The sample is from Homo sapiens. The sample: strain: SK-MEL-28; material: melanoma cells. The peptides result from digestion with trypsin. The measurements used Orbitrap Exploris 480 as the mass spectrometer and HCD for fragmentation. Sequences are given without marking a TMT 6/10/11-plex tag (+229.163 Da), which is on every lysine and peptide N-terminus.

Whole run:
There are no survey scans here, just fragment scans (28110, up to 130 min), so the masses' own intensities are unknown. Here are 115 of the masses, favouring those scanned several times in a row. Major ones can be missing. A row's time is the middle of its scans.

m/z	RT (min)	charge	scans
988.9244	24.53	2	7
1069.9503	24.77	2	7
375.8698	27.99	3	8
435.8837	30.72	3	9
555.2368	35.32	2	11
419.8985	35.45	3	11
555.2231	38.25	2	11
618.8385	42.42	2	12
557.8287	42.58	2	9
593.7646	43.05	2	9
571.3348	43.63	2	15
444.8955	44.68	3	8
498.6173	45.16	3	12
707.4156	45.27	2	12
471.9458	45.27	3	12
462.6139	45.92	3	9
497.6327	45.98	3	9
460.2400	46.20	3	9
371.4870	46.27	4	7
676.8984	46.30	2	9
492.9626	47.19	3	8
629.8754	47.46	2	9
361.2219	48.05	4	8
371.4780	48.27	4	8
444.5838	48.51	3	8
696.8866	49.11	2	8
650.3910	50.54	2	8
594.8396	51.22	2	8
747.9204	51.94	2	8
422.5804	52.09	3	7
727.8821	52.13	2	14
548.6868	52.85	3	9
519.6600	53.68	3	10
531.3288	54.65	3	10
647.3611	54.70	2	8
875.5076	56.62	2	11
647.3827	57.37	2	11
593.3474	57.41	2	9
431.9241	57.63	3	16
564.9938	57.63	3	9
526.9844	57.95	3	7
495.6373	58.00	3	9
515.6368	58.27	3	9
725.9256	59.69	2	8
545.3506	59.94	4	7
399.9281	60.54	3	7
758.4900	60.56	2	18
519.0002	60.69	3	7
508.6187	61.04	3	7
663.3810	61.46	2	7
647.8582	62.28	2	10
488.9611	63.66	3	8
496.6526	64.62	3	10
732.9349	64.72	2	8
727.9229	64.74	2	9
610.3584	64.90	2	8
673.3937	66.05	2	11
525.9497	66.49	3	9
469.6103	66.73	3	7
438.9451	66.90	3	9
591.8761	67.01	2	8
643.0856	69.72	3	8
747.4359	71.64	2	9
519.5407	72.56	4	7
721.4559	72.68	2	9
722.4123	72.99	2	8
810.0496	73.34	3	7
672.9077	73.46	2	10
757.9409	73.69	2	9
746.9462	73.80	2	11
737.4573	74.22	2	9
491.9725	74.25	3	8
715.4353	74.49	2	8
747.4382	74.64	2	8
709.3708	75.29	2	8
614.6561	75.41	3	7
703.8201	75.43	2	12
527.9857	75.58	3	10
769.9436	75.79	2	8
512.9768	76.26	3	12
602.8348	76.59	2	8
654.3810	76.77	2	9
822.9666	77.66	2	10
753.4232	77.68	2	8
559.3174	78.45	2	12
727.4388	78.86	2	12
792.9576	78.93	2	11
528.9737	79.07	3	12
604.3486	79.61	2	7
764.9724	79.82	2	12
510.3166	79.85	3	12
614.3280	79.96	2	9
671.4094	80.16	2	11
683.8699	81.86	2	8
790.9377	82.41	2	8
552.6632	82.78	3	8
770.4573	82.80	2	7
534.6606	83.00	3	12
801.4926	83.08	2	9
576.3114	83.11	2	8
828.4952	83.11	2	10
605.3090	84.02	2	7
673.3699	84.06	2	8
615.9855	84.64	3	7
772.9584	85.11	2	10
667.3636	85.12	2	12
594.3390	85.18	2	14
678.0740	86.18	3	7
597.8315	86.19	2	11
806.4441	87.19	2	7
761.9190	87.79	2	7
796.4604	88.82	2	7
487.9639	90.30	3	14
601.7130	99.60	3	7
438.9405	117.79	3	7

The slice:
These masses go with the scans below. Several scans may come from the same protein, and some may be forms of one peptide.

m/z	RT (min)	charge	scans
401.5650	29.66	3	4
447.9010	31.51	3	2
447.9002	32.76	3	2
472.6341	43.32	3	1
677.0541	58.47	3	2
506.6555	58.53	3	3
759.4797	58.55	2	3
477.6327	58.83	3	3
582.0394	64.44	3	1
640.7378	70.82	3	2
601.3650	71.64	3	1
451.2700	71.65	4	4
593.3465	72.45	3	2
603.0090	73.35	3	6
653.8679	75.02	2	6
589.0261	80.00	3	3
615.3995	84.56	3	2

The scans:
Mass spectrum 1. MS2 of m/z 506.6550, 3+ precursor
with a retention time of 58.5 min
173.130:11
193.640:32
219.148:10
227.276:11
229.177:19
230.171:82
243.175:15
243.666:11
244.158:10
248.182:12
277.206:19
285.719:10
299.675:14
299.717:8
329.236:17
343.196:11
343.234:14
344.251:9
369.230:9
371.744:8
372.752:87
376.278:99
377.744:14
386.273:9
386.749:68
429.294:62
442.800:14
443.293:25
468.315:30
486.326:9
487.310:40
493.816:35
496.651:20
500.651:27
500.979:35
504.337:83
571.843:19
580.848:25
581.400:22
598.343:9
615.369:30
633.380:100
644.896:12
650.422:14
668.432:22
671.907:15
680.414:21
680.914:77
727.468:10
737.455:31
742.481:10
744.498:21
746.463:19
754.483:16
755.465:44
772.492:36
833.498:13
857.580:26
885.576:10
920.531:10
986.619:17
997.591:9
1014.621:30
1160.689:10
Candidate: RVISSIEQK
Assignment confidence: low, 50%
Other contenders: RVLSSIEQK - low, 50%
Leucine and isoleucine cannot be told apart here.
Protein: 14-3-3 protein beta/alpha (YWHAB, P31946) (or a close relative)
Fragment annotation for the leading candidate: y1 (376.278), y2 (504.337), y3 (633.380), y4 (746.463), y5 (833.498), y6 (920.531), b1 (386.273), b1^2 (193.640), b2^2 (243.175), b3^2 (299.717), b4^2 (343.234), b5 (772.492), b5^2 (386.749), b6 (885.576), b6^2 (443.293), b7 (1014.621), b8^2 (571.843), y2-18 (486.326), y2-17 (487.310), y2-17^2 (244.158), y3-18 (615.369), b2-17 (468.315), b3-17 (581.400), b4-17 (668.432), b5-18 (754.483), b5-17 (755.465), b5-18^2 (377.744), b7-17 (997.591), a5 (744.498), a6 (857.580), a7 (986.619), parent-18^3 (500.651), parent-17^3 (500.979), intact tag (230.171)

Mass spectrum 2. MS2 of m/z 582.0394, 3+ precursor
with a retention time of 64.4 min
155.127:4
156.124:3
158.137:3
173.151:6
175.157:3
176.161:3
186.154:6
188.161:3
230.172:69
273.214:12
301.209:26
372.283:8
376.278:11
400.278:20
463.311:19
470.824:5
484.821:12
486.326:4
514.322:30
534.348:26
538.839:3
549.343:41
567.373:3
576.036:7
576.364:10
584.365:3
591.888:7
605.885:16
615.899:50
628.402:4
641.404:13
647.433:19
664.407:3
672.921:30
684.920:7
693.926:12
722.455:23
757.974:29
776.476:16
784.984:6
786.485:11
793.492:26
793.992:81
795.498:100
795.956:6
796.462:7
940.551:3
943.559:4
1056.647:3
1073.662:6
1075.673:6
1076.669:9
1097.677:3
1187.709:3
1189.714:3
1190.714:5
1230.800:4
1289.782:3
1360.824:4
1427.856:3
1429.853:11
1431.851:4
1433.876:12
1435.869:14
Candidate: AVNPKEIASK
Assignment confidence: high, 99%
Protein: Structural maintenance of chromosomes protein 4 (SMC4, Q9NTJ3)
Fragment annotation: y1 (376.278), y2 (463.311), y3 (534.348), y4 (647.433), y5 (776.476), y6^2 (567.373), y7 (1230.800), y7^2 (615.899), y8^2 (672.921), y9^2 (722.455), b1 (301.209), b2 (400.278), b3 (514.322), b5^2 (484.821), b6 (1097.677), b6^2 (549.343), b7^2 (605.885), b8^2 (641.404), b9^2 (684.920), y8-17^2 (664.407), a1 (273.214), a2 (372.283), a3 (486.326), parent-18^3 (576.036), parent-17^3 (576.364), int(PKE) (584.365), intact tag (230.172)

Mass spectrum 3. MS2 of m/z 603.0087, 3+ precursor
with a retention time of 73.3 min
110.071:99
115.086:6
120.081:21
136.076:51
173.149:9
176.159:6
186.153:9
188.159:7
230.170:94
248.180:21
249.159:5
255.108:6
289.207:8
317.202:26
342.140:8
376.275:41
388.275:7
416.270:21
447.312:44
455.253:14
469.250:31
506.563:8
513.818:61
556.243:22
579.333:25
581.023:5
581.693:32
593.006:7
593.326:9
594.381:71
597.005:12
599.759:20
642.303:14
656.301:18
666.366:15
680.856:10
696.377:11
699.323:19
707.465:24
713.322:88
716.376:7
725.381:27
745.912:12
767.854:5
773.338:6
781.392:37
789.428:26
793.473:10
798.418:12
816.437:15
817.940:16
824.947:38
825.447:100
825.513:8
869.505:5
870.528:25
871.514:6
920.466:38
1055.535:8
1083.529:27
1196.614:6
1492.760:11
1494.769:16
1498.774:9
Candidate: SVYSDRYIFAK
Assignment confidence: high, 99%
Protein: Deoxyguanosine kinase, mitochondrial (DGUOK, Q16854)
Fragment annotation: y1 (376.275), y2 (447.312), y3 (594.381), y4 (707.465), y5 (870.528), y6^2 (513.818), y9^2 (696.377), y10^2 (745.912), b1 (317.202), b2 (416.270), b3 (579.333), b4 (666.366), b5 (781.392), b6^2 (469.250), b9^2 (680.856), b10^2 (716.376), b6-17 (920.466), b7-17 (1083.529), b8-17 (1196.614), a1 (289.207), a2 (388.275), parent-18^3 (597.005), imm. F (120.081), imm. Y (136.076), intact tag (230.170)

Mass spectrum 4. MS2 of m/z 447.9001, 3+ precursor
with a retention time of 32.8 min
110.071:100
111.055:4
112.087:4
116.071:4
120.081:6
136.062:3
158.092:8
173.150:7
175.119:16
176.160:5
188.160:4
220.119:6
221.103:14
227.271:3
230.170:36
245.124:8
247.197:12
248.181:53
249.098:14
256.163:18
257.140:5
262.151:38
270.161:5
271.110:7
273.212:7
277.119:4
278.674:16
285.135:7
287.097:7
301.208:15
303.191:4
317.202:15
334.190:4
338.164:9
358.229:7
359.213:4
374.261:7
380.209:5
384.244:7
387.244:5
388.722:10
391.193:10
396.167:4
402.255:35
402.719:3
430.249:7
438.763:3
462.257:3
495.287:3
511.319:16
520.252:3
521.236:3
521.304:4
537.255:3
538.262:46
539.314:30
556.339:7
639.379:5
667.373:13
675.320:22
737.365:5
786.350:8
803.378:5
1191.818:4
Candidate: ATHQHFESR
Assignment confidence: high, 99%
Protein: Unconventional myosin-Ib (MYO1B, O43795)
Fragment annotation: y1 (175.119), y2 (262.151), y3 (391.193), y4 (538.262), y5 (675.320), y5^2 (338.164), y6 (803.378), b1 (301.208), b2 (402.255), b3 (539.314), b3^2 (270.161), b4 (667.373), b4^2 (334.190), b5^2 (402.719), y1-17 (158.092), y2-17 (245.124), y4-18 (520.252), y4-17 (521.236), y6-17 (786.350), b2-18 (384.244), b3-18 (521.304), a1 (273.212), a2 (374.261), a3 (511.319), a4 (639.379), int(HF-28) (257.140), int(FE) (277.119), int(HF) (285.135), imm. H (110.071), imm. R-17 (112.087), imm. F (120.081), intact tag (230.170)

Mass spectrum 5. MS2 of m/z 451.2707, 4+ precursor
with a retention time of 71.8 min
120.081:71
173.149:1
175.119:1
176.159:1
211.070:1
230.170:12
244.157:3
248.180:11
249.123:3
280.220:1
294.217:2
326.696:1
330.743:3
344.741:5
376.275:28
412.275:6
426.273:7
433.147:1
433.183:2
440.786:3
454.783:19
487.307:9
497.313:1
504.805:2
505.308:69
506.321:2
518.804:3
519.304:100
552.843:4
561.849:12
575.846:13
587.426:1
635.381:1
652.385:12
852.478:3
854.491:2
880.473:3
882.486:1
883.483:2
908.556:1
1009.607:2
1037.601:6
Candidate: KTYGEIFEK
Assignment confidence: high, 99%
Protein: NADH dehydrogenase [ubiquinone] 1 subunit C2 (NDUFC2, O95298)
Fragment annotation: y1 (376.275), y3 (652.385), y3^2 (326.696), b1 (587.426), b1^2 (294.217), b2^2 (344.741), b3^2 (426.273), b4 (908.556), b4^2 (454.783), b5 (1037.601), b5^2 (519.304), b6^2 (575.846), y2-18 (487.307), y2-18^2 (244.157), a5 (1009.607), imm. F (120.081), intact tag (230.170)

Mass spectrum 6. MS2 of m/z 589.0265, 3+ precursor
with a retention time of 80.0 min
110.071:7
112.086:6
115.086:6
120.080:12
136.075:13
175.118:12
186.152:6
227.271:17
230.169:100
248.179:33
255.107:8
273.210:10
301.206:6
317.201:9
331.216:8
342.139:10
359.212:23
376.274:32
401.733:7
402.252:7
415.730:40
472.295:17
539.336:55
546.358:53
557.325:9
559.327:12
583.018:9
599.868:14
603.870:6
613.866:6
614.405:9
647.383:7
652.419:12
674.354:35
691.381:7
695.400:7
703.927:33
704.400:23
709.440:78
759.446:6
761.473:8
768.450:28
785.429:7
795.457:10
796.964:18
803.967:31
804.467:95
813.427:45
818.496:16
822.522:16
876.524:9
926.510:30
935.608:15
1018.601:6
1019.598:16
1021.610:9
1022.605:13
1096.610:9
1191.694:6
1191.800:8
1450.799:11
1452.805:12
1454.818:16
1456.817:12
Candidate: EISDRLIGIYK
Assignment confidence: high, 99%
Protein: Structural maintenance of chromosomes protein 4 (SMC4, Q9NTJ3)
Fragment annotation: y1 (376.274), y2 (539.336), y3 (652.419), y4 (709.440), y5 (822.522), y6 (935.608), y7^2 (546.358), y8^2 (603.870), y9^2 (647.383), y10^2 (703.927), b1 (359.212), b2 (472.295), b3 (559.327), b4 (674.354), b5^2 (415.730), b8^2 (557.325), b9^2 (613.866), b10^2 (695.400), b5-17 (813.427), b6-17 (926.510), b8-17 (1096.610), a1 (331.216), parent-18^3 (583.018), imm. R-17 (112.086), imm. Y (136.075), intact tag (230.169)

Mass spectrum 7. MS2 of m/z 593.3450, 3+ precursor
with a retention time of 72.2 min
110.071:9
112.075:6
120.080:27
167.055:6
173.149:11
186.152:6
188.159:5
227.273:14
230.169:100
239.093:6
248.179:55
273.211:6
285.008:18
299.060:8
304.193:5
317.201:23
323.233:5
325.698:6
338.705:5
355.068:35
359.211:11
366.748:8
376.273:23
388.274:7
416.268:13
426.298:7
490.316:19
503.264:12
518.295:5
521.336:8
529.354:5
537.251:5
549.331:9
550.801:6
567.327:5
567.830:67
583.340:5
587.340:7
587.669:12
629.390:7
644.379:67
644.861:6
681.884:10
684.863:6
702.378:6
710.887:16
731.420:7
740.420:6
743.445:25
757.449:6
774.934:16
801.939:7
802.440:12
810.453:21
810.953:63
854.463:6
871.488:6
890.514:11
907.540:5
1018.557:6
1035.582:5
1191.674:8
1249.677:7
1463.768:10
Candidate: SVIDVFNQRNK
Assignment confidence: high, 99%
Protein: Cytoplasmic dynein 2 heavy chain 1 (DYNC2H1, Q8NCM8)
Fragment annotation: y1 (376.273), y2 (490.316), y6 (1035.582), y6^2 (518.295), y7^2 (567.830), y8 (1249.677), y9^2 (681.884), y10^2 (731.420), b1 (317.201), b2 (416.268), b3 (529.354), b4 (644.379), b5 (743.445), b6 (890.514), b9^2 (644.861), y3-17 (629.390), y4-17 (757.449), y5-17 (871.488), y6-17 (1018.557), a2 (388.274), parent-18^3 (587.340), parent-17^3 (587.669), imm. F (120.080), intact tag (230.169)

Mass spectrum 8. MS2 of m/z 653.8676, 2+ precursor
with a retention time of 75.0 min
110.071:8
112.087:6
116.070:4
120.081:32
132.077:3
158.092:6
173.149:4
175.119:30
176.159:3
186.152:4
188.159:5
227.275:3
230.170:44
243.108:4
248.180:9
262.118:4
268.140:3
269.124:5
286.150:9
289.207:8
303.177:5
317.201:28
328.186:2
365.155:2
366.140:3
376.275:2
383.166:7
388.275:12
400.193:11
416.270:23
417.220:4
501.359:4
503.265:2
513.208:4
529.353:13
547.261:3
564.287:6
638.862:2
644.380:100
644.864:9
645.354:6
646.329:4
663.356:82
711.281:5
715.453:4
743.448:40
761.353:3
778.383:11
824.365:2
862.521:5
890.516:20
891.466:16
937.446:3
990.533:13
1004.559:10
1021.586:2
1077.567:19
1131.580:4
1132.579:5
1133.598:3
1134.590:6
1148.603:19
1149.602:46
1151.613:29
Relative to scan 7, the neutral mass is about 471.29 Da lighter. Shared peaks include that scan's b1, b2, b3, b4, b5 and b6. Moved by the same mass: scan 7's y6 to 564.287 (y4 here), y8 to 778.383 (y6 here).
Candidate: SVIDVFNQR
Assignment confidence: high, 99%
Protein: Cytoplasmic dynein 2 heavy chain 1 (DYNC2H1, Q8NCM8)
Fragment annotation: y1 (175.119), y2 (303.177), y3 (417.220), y4 (564.287), y5 (663.356), y6 (778.383), y7 (891.466), y8 (990.533), b1 (317.201), b2 (416.270), b3 (529.353), b4 (644.380), b5 (743.448), b6 (890.516), b7 (1004.559), y1-17 (158.092), y2-17 (286.150), y3-17 (400.193), y4-17 (547.261), y5-17 (646.329), y6-17 (761.353), a1 (289.207), a2 (388.275), a3 (501.359), a5 (715.453), a6 (862.521), parent-18^2 (644.864), parent-17^2 (645.354), int(NQ) (243.108), int(FN) (262.118), int(VID) (328.186), imm. R-17 (112.087), imm. F (120.081), intact tag (230.170)

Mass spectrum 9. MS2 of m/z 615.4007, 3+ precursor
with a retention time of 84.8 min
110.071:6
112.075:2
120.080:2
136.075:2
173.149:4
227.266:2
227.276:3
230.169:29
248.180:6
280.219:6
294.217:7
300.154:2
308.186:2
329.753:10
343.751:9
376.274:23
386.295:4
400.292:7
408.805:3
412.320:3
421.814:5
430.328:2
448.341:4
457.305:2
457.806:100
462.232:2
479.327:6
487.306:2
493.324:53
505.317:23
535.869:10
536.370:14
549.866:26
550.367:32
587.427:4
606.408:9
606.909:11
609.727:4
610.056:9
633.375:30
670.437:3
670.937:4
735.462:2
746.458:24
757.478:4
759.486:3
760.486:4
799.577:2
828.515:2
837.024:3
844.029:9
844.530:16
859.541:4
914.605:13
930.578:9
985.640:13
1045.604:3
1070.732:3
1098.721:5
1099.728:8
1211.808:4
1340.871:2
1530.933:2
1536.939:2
Candidate: KVLDAIIQEK
Assignment confidence: high, 99%
Protein: Structural maintenance of chromosomes protein 4 (SMC4, Q9NTJ3)
Fragment annotation: y1 (376.274), y2 (505.317), y3 (633.375), y4 (746.458), y5 (859.541), y6 (930.578), y7 (1045.604), b1 (587.427), b1^2 (294.217), b2^2 (343.751), b3 (799.577), b3^2 (400.292), b4 (914.605), b4^2 (457.806), b5 (985.640), b5^2 (493.324), b6 (1098.721), b6^2 (549.866), b7 (1211.808), b7^2 (606.408), b8^2 (670.437), y2-18 (487.306), y3-18^2 (308.186), a6 (1070.732), parent-17^3 (609.727), int(LDA) (300.154), intact tag (230.169), b6^2 isotope (550.367), b7^2 isotope (606.909), b8^2 isotope (670.937)

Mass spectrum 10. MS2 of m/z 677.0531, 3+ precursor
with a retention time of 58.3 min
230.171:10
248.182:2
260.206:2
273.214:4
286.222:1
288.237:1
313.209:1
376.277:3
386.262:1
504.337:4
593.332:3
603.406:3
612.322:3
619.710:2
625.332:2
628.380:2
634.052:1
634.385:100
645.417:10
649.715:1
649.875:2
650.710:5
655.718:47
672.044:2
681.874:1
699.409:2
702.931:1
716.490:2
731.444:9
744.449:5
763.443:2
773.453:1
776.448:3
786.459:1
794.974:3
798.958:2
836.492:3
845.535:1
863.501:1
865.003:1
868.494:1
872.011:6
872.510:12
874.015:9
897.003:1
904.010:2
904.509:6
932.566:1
Candidate: M(ox)TM(ox)DKSELVQK
Assignment confidence: fairly high, 90%
Protein: 14-3-3 protein beta/alpha (YWHAB, P31946)
Fragment annotation: y1 (376.277), y2 (504.337), y3 (603.406), y4 (716.490), y5 (845.535), y6 (932.566), y7^2 (645.417), y8^2 (702.931), y9^2 (776.448), y9-64^2 (744.449), parent-64^3 (655.718), intact tag (230.171)

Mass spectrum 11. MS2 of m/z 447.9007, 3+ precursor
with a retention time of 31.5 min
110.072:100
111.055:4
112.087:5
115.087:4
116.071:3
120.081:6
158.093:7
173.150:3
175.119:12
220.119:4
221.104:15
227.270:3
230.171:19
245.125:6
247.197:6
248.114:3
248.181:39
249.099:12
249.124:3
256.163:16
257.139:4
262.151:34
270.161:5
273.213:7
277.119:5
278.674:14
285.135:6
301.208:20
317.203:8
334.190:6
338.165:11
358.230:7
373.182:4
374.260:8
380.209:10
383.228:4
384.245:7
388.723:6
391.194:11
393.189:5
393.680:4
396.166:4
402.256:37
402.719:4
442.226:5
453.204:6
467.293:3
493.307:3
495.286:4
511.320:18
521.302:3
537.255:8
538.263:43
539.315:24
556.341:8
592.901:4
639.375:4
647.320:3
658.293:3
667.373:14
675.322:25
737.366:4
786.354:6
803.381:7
The same precursor as scan 4. Shared peaks include scan 4's b5^2, y1, y2, y3, y4, y5, y5^2 and y6.
Candidate: ATHQHFESR
Assignment confidence: high, 99%
Protein: Unconventional myosin-Ib (MYO1B, O43795)
Fragment annotation: y1 (175.119), y2 (262.151), y3 (391.194), y4 (538.263), y5 (675.322), y5^2 (338.165), y6 (803.381), b1 (301.208), b2 (402.256), b3 (539.315), b3^2 (270.161), b4 (667.373), b4^2 (334.190), b5^2 (402.719), y1-17 (158.093), y2-17 (245.125), y3-18 (373.182), y5-17 (658.293), y6-17 (786.354), y6-18^2 (393.189), y6-17^2 (393.680), b2-18 (384.245), b3-18 (521.302), a1 (273.213), a2 (374.260), a3 (511.320), a4 (639.375), parent-17^3 (442.226), int(FE-28) (249.124), int(HF-28) (257.139), int(FE) (277.119), int(HF) (285.135), imm. H (110.072), imm. R-17 (112.087), imm. F (120.081), intact tag (230.171)

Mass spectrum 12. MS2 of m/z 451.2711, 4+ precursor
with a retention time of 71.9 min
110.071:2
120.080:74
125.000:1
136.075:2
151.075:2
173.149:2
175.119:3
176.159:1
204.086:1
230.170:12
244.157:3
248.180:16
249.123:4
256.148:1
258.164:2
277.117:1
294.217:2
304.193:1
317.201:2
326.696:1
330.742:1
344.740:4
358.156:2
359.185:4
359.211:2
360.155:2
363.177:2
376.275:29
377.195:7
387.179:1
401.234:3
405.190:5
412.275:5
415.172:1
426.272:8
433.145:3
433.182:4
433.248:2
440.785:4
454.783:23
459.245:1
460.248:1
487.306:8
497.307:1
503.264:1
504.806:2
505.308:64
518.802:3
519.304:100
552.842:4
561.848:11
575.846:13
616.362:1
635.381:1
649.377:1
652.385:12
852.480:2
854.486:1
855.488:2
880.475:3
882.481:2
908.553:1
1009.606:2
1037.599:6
Same precursor as scan 5 and at about the same time. The peaks in common include scan 5's b4, b4^2, b5, b5^2, b6^2, y1, y3 and y3^2.
Candidate: KTYGEIFEK
Assignment confidence: high, 99%
Protein: NADH dehydrogenase [ubiquinone] 1 subunit C2 (NDUFC2, O95298)
Fragment annotation: y1 (376.275), y3 (652.385), y3^2 (326.696), b1^2 (294.217), b2^2 (344.740), b3^2 (426.272), b4 (908.553), b4^2 (454.783), b5 (1037.599), b5^2 (519.304), b6^2 (575.846), b7^2 (649.377), y2-18 (487.306), y2-18^2 (244.157), a5 (1009.606), int(FE-28) (249.123), int(FE) (277.117), imm. F (120.080), imm. Y (136.075), intact tag (230.170)

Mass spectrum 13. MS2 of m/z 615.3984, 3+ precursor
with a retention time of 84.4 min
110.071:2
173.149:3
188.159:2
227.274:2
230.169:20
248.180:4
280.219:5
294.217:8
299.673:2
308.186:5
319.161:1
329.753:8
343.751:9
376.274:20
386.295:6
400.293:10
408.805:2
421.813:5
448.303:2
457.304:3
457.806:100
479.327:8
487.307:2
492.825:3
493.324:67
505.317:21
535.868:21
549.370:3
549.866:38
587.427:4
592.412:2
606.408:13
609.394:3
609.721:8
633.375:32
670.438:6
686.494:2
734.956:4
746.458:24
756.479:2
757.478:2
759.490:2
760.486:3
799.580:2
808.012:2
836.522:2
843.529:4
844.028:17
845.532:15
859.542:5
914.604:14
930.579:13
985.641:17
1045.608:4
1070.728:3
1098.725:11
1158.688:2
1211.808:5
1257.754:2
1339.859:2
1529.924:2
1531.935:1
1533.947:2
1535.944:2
The same precursor as scan 9 and at about the same time. Shared peaks include scan 9's b8^2, y1, y2, y3, y4, y5, y6 and y7.
Candidate: KVLDAIIQEK
Assignment confidence: high, 99%
Protein: Structural maintenance of chromosomes protein 4 (SMC4, Q9NTJ3)
Fragment annotation: y1 (376.274), y2 (505.317), y3 (633.375), y4 (746.458), y5 (859.542), y6 (930.579), y7 (1045.608), y8 (1158.688), y9 (1257.754), b1 (587.427), b1^2 (294.217), b2 (686.494), b2^2 (343.751), b3 (799.580), b3^2 (400.293), b4 (914.604), b4^2 (457.806), b5 (985.641), b5^2 (493.324), b6 (1098.725), b6^2 (549.866), b7 (1211.808), b7^2 (606.408), b8 (1339.859), b8^2 (670.438), b9^2 (734.956), y2-18 (487.307), y3-18^2 (308.186), a6 (1070.728), parent-18^3 (609.394), parent-17^3 (609.721), intact tag (230.169)

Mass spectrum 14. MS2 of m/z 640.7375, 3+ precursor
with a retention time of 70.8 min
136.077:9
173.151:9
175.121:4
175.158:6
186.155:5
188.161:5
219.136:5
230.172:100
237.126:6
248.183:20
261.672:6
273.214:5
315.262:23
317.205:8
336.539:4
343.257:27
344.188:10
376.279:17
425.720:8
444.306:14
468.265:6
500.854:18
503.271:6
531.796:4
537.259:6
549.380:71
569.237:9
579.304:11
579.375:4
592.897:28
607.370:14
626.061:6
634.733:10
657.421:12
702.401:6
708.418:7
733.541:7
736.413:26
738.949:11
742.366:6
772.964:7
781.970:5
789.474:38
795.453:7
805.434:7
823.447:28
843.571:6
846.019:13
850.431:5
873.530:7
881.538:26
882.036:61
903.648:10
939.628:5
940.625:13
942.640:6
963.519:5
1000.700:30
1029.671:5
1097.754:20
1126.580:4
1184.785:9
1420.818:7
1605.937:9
Candidate: ITYESPPGLKK
Assignment confidence: high, 99%
Protein: Cytoplasmic dynein 2 heavy chain 1 (DYNC2H1, Q8NCM8)
Fragment annotation: y1 (376.279), y2 (733.541), y4 (903.648), y5 (1000.700), y5^2 (500.854), y6 (1097.754), y6^2 (549.380), y7 (1184.785), y7^2 (592.897), y8^2 (657.421), y9^2 (738.949), y10^2 (789.474), b1 (343.257), b2 (444.306), b3 (607.370), b4 (736.413), b5 (823.447), b10^2 (772.964), b5-18 (805.434), a1 (315.262), a3 (579.375), a4 (708.418), a5 (795.453), parent-18^3 (634.733), imm. Y (136.077), intact tag (230.172)

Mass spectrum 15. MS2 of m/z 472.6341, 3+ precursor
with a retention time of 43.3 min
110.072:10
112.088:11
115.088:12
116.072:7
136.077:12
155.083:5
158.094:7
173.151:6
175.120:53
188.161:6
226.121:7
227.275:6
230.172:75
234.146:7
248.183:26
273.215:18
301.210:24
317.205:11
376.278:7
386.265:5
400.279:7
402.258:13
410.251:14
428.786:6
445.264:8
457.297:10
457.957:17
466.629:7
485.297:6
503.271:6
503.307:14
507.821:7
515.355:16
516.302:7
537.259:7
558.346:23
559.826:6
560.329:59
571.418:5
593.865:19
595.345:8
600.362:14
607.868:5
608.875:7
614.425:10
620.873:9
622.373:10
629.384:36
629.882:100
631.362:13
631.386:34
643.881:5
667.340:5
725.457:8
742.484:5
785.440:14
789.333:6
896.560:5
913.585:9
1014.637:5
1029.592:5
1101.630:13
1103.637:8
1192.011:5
Candidate: ATTGPQVKR
Assignment confidence: high, 99%
Protein: Zinc finger CCCH domain-containing protein 18 (ZC3H18, Q86VM9)
Fragment annotation: y1 (175.120), y5^2 (428.786), y6 (913.585), y6^2 (457.297), y7 (1014.637), y7^2 (507.821), y8^2 (558.346), b1 (301.210), b2 (402.258), b3 (503.307), b4 (560.329), b6 (785.440), y1-17 (158.094), y2-17 (515.355), y3-17 (614.425), y4-17 (742.484), y6-17 (896.560), b3-18 (485.297), a1 (273.215), parent-18^3 (466.629), imm. R-17 (112.088), intact tag (230.172)

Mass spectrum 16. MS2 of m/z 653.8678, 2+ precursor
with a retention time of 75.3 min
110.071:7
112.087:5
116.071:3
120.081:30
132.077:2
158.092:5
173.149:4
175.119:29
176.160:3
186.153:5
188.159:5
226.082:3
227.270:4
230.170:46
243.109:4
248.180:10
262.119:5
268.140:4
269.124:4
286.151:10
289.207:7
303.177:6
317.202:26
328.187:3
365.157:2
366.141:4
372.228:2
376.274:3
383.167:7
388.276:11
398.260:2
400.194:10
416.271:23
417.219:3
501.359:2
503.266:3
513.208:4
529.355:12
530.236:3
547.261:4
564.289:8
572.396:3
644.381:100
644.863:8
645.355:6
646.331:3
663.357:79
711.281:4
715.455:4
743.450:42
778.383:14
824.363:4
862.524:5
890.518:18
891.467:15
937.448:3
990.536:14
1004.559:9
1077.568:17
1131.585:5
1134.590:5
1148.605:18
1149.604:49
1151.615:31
The same precursor as scan 8 and at about the same time. Recurring here: that scan's y1, y2, y3, y4, y5, y6, y7 and y8.
Candidate: SVIDVFNQR
Assignment confidence: high, 99%
Protein: Cytoplasmic dynein 2 heavy chain 1 (DYNC2H1, Q8NCM8)
Fragment annotation: y1 (175.119), y2 (303.177), y3 (417.219), y4 (564.289), y5 (663.357), y6 (778.383), y7 (891.467), y8 (990.536), b1 (317.202), b2 (416.271), b3 (529.355), b4 (644.381), b5 (743.450), b6 (890.518), b7 (1004.559), y1-17 (158.092), y2-17 (286.151), y3-17 (400.194), y4-17 (547.261), y5-17 (646.331), b2-18 (398.260), a1 (289.207), a2 (388.276), a3 (501.359), a5 (715.455), a6 (862.524), parent-18^2 (644.863), parent-17^2 (645.355), int(NQ) (243.109), int(FN) (262.119), int(VID) (328.187), imm. R-17 (112.087), imm. F (120.081), intact tag (230.170)

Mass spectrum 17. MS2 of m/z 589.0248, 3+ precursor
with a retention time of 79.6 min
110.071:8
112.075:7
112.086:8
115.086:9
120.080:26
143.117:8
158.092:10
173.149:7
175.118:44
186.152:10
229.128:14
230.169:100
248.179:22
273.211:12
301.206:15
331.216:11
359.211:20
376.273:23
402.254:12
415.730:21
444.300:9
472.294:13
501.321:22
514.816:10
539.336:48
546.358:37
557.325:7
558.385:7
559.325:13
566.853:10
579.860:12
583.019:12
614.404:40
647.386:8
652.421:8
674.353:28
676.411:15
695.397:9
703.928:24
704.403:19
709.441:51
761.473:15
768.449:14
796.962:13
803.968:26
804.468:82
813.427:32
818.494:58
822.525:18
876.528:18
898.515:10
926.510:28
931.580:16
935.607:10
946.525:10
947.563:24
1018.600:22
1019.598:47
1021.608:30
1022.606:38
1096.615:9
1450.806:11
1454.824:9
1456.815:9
The same precursor as scan 6 and at about the same time. Shared peaks include that scan's y2, y3, y4, y5, y6, y7^2, y9^2 and y10^2.
Candidate: EISDRLIGIYK
Assignment confidence: high, 99%
Protein: Structural maintenance of chromosomes protein 4 (SMC4, Q9NTJ3)
Fragment annotation: y1 (376.273), y2 (539.336), y3 (652.421), y4 (709.441), y5 (822.525), y6 (935.607), y7^2 (546.358), y9^2 (647.386), y10^2 (703.928), b1 (359.211), b2 (472.294), b3 (559.325), b4 (674.353), b5^2 (415.730), b8^2 (557.325), b10^2 (695.397), b5-17 (813.427), b6-17 (926.510), b8-17 (1096.615), a1 (331.216), a2 (444.300), parent-18^3 (583.019), imm. R-17 (112.086), intact tag (230.169)

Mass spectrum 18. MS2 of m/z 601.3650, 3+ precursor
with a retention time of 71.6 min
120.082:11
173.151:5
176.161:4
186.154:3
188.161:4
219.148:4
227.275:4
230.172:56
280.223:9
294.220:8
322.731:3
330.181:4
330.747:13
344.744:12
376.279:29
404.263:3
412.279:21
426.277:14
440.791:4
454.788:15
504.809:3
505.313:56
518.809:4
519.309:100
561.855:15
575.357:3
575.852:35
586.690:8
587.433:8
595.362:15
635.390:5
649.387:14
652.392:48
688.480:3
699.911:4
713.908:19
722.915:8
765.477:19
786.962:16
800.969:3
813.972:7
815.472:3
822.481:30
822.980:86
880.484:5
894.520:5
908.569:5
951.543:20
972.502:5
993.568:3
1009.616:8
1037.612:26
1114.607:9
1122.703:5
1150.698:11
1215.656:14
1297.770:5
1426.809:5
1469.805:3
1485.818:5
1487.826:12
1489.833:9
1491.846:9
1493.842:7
The same neutral mass as scan 12, at another charge and at about the same time. The peaks in common include scan 12's b4, b4^2, b5, b5^2, b6^2, b7^2, y1 and y3.
Candidate: KTYGEIFEK
Assignment confidence: high, 99%
Protein: NADH dehydrogenase [ubiquinone] 1 subunit C2 (NDUFC2, O95298)
Fragment annotation: y1 (376.279), y3 (652.392), y4 (765.477), y5 (894.520), y6 (951.543), y7 (1114.607), y8 (1215.656), b1 (587.433), b1^2 (294.220), b2 (688.480), b2^2 (344.744), b3^2 (426.277), b4 (908.569), b4^2 (454.788), b5 (1037.612), b5^2 (519.309), b6 (1150.698), b6^2 (575.852), b7 (1297.770), b7^2 (649.387), b8 (1426.809), b8^2 (713.908), a5 (1009.616), a6 (1122.703), parent-18^3 (595.362), imm. F (120.082), intact tag (230.172)

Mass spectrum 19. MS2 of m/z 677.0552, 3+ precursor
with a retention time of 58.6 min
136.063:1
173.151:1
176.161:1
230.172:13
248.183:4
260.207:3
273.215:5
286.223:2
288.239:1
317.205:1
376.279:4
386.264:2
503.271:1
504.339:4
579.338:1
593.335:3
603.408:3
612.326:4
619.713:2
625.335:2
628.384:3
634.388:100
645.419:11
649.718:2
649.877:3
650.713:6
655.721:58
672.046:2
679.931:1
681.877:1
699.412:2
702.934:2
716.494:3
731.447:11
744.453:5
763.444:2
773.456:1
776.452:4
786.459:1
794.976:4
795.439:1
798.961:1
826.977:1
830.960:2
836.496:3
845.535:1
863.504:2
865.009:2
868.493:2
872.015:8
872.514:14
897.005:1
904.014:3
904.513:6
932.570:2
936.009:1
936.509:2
The same precursor as scan 10 and at about the same time. Shared peaks include that scan's y2, y3, y4, y5, y6, y7^2, y8^2 and y9^2.
Candidate: M(ox)TM(ox)DKSELVQK
Assignment confidence: fairly high, 90%
Protein: 14-3-3 protein beta/alpha (YWHAB, P31946)
Fragment annotation: y1 (376.279), y2 (504.339), y3 (603.408), y4 (716.494), y5 (845.535), y6 (932.570), y7^2 (645.419), y8^2 (702.934), y9^2 (776.452), y10^2 (826.977), y9-64^2 (744.453), y10-64^2 (794.976), parent-64^3 (655.721), intact tag (230.172)

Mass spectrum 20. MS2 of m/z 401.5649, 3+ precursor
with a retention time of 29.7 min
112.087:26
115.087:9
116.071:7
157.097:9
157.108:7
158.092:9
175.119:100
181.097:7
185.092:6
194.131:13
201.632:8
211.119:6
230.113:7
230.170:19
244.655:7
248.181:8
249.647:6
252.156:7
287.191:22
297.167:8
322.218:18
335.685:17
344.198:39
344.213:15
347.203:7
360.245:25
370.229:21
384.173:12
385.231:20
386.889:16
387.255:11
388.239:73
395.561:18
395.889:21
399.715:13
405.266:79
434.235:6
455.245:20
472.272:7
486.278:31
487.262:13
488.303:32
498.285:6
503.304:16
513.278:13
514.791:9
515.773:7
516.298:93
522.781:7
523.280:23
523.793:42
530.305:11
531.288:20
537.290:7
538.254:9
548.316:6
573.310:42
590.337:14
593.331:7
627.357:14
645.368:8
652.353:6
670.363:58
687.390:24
Candidate: GTQPSTARR
Assignment confidence: high, 99%
Protein: Structural maintenance of chromosomes protein 4 (SMC4, Q9NTJ3)
Fragment annotation: y1 (175.119), y3^2 (201.632), y4 (503.304), y4^2 (252.156), y5 (590.337), y6 (687.390), y6^2 (344.198), b1 (287.191), b2 (388.239), b3 (516.298), b8^2 (514.791), y1-18 (157.108), y1-17 (158.092), y3-17 (385.231), y4-17 (486.278), y5-17 (573.310), y6-17 (670.363), y6-17^2 (335.685), y7-17^2 (399.715), b2-18 (370.229), b3-18 (498.285), a2 (360.245), a3 (488.303), parent-18^3 (395.561), parent-17^3 (395.889), int(PS-28) (157.097), int(PS) (185.092), int(TQ) (230.113), int(PSTAR) (513.278), imm. R-17 (112.087), intact tag (230.170)

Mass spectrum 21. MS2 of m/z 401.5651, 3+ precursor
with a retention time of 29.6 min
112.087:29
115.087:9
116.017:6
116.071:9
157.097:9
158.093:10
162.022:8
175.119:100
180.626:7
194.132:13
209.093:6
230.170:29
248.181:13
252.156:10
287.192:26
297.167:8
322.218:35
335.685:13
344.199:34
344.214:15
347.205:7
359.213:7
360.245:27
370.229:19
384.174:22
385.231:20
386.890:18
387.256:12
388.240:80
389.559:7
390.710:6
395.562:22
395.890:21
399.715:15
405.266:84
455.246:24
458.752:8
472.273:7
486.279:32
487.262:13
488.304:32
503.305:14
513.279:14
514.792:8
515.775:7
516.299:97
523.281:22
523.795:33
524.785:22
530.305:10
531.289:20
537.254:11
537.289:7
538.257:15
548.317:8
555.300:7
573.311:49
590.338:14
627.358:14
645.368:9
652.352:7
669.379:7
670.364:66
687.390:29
The same precursor as scan 20 and at about the same time. Recurring here: that scan's b3, b8^2, y1, y4, y4^2, y5, y6 and y6^2.
Candidate: GTQPSTARR
Assignment confidence: high, 98%
Protein: Structural maintenance of chromosomes protein 4 (SMC4, Q9NTJ3)
Fragment annotation: y1 (175.119), y4 (503.305), y4^2 (252.156), y5 (590.338), y6 (687.390), y6^2 (344.199), y8^2 (458.752), b1 (287.192), b2 (388.240), b3 (516.299), b8^2 (514.792), y1-17 (158.093), y3-17 (385.231), y4-17 (486.279), y5-17 (573.311), y6-18 (669.379), y6-17 (670.364), y6-17^2 (335.685), y7-17^2 (399.715), b2-18 (370.229), a2 (360.245), a3 (488.304), parent-18^3 (395.562), parent-17^3 (395.890), int(PSTAR) (513.279), imm. R-17 (112.087), intact tag (230.170)

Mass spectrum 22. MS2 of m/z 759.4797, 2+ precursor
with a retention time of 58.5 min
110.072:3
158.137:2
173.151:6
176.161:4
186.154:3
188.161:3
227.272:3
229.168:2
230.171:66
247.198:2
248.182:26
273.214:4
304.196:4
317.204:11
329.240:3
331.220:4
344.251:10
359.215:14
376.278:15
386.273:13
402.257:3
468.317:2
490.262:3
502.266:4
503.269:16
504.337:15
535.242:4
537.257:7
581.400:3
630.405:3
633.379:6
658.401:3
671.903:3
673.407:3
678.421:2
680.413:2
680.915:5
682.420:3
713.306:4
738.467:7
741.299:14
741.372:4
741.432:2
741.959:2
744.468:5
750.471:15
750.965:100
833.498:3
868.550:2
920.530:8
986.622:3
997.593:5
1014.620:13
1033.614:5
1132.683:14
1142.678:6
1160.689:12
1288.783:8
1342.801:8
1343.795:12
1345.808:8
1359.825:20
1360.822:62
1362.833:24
Candidate: RVISSIEQK
Assignment confidence: low, 50%
Other contenders: RVLSSIEQK - low, 50%
Leucine and isoleucine cannot be told apart here.
Protein: 14-3-3 protein beta/alpha (YWHAB, P31946) (or a close relative)
Fragment annotation for the leading candidate: y1 (376.278), y2 (504.337), y3 (633.379), y5 (833.498), y6 (920.530), y7 (1033.614), y8 (1132.683), b1 (386.273), b7 (1014.620), b8 (1142.678), b2-17 (468.317), b3-17 (581.400), b6-17 (868.550), b7-17 (997.593), a7 (986.622), parent-18^2 (750.471), parent-17^2 (750.965), intact tag (230.171)

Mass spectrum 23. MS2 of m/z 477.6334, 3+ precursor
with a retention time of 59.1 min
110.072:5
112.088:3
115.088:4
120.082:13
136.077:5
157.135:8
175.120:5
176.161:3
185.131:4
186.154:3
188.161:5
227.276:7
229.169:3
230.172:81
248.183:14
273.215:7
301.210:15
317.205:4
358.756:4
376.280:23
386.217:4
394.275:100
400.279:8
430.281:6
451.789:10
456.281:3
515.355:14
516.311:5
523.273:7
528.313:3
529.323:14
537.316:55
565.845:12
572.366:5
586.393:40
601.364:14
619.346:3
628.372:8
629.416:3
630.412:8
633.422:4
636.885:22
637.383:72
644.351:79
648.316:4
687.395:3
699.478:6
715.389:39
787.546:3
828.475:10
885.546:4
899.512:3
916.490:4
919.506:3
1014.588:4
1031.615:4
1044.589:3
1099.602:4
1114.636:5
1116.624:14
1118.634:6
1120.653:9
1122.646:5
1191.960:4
Candidate: AVEDAIARK
Assignment confidence: high, 99%
Protein: Zinc finger CCCH domain-containing protein 18 (ZC3H18, Q86VM9)
Fragment annotation: y1 (376.280), y4^2 (358.756), y5 (787.546), y5^2 (394.275), y6^2 (451.789), y7 (1031.615), y7^2 (516.311), y8^2 (565.845), b1 (301.210), b2 (400.279), b3 (529.323), b4 (644.351), b5 (715.389), b6 (828.475), b7 (899.512), b8^2 (528.313), y2-17 (515.355), y3-17 (586.393), y4-17 (699.478), y6-17 (885.546), y7-17 (1014.588), a1 (273.215), a5 (687.395), int(AI-28) (157.135), int(AI) (185.131), imm. R-17 (112.088), intact tag (230.172)

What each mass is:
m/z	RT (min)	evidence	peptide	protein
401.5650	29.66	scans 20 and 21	GTQPSTARR	SMC4
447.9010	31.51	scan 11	ATHQHFESR	MYO1B
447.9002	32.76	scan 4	ATHQHFESR	MYO1B
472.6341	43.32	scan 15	ATTGPQVKR	ZC3H18
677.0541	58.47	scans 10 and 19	M(ox)TM(ox)DKSELVQK	YWHAB
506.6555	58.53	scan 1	RVISSIEQK (I or L uncertain)	YWHAB (or a close relative)
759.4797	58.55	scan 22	RVISSIEQK (I or L uncertain)	YWHAB (or a close relative)
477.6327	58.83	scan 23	AVEDAIARK	ZC3H18
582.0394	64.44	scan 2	AVNPKEIASK	SMC4
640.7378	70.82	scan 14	ITYESPPGLKK	DYNC2H1
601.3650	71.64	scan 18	KTYGEIFEK	NDUFC2
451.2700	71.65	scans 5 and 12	KTYGEIFEK	NDUFC2
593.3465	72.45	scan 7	SVIDVFNQRNK	DYNC2H1
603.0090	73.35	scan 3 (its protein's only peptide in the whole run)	SVYSDRYIFAK	DGUOK (rests on one peptide)
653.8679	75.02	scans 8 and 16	SVIDVFNQR	DYNC2H1
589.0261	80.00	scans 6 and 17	EISDRLIGIYK	SMC4
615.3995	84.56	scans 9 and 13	KVLDAIIQEK	SMC4

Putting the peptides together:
- Scans 1, 10, 19 and 22: 2 peptides of 14-3-3 protein beta/alpha (YWHAB, P31946). These scans cover residues 1-11 and 62-70 of its 246 residues. 1 of the peptides could also come from a close relative.
- Scans 2, 6, 9, 13, 17, 20 and 21: 4 peptides of Structural maintenance of chromosomes protein 4 (SMC4, Q9NTJ3). These scans cover residues 5-13, 598-607, 1257-1267 and 1276-1285 of its 1288 residues.
- Scans 7, 8, 14 and 16: 3 peptides of Cytoplasmic dynein 2 heavy chain 1 (DYNC2H1, Q8NCM8). These scans cover residues 3828-3838 and 3951-3961 of its 4307 residues.
- Scans 15 and 23: 2 peptides of Zinc finger CCCH domain-containing protein 18 (ZC3H18, Q86VM9). These scans cover residues 503-511 and 937-945 of its 953 residues.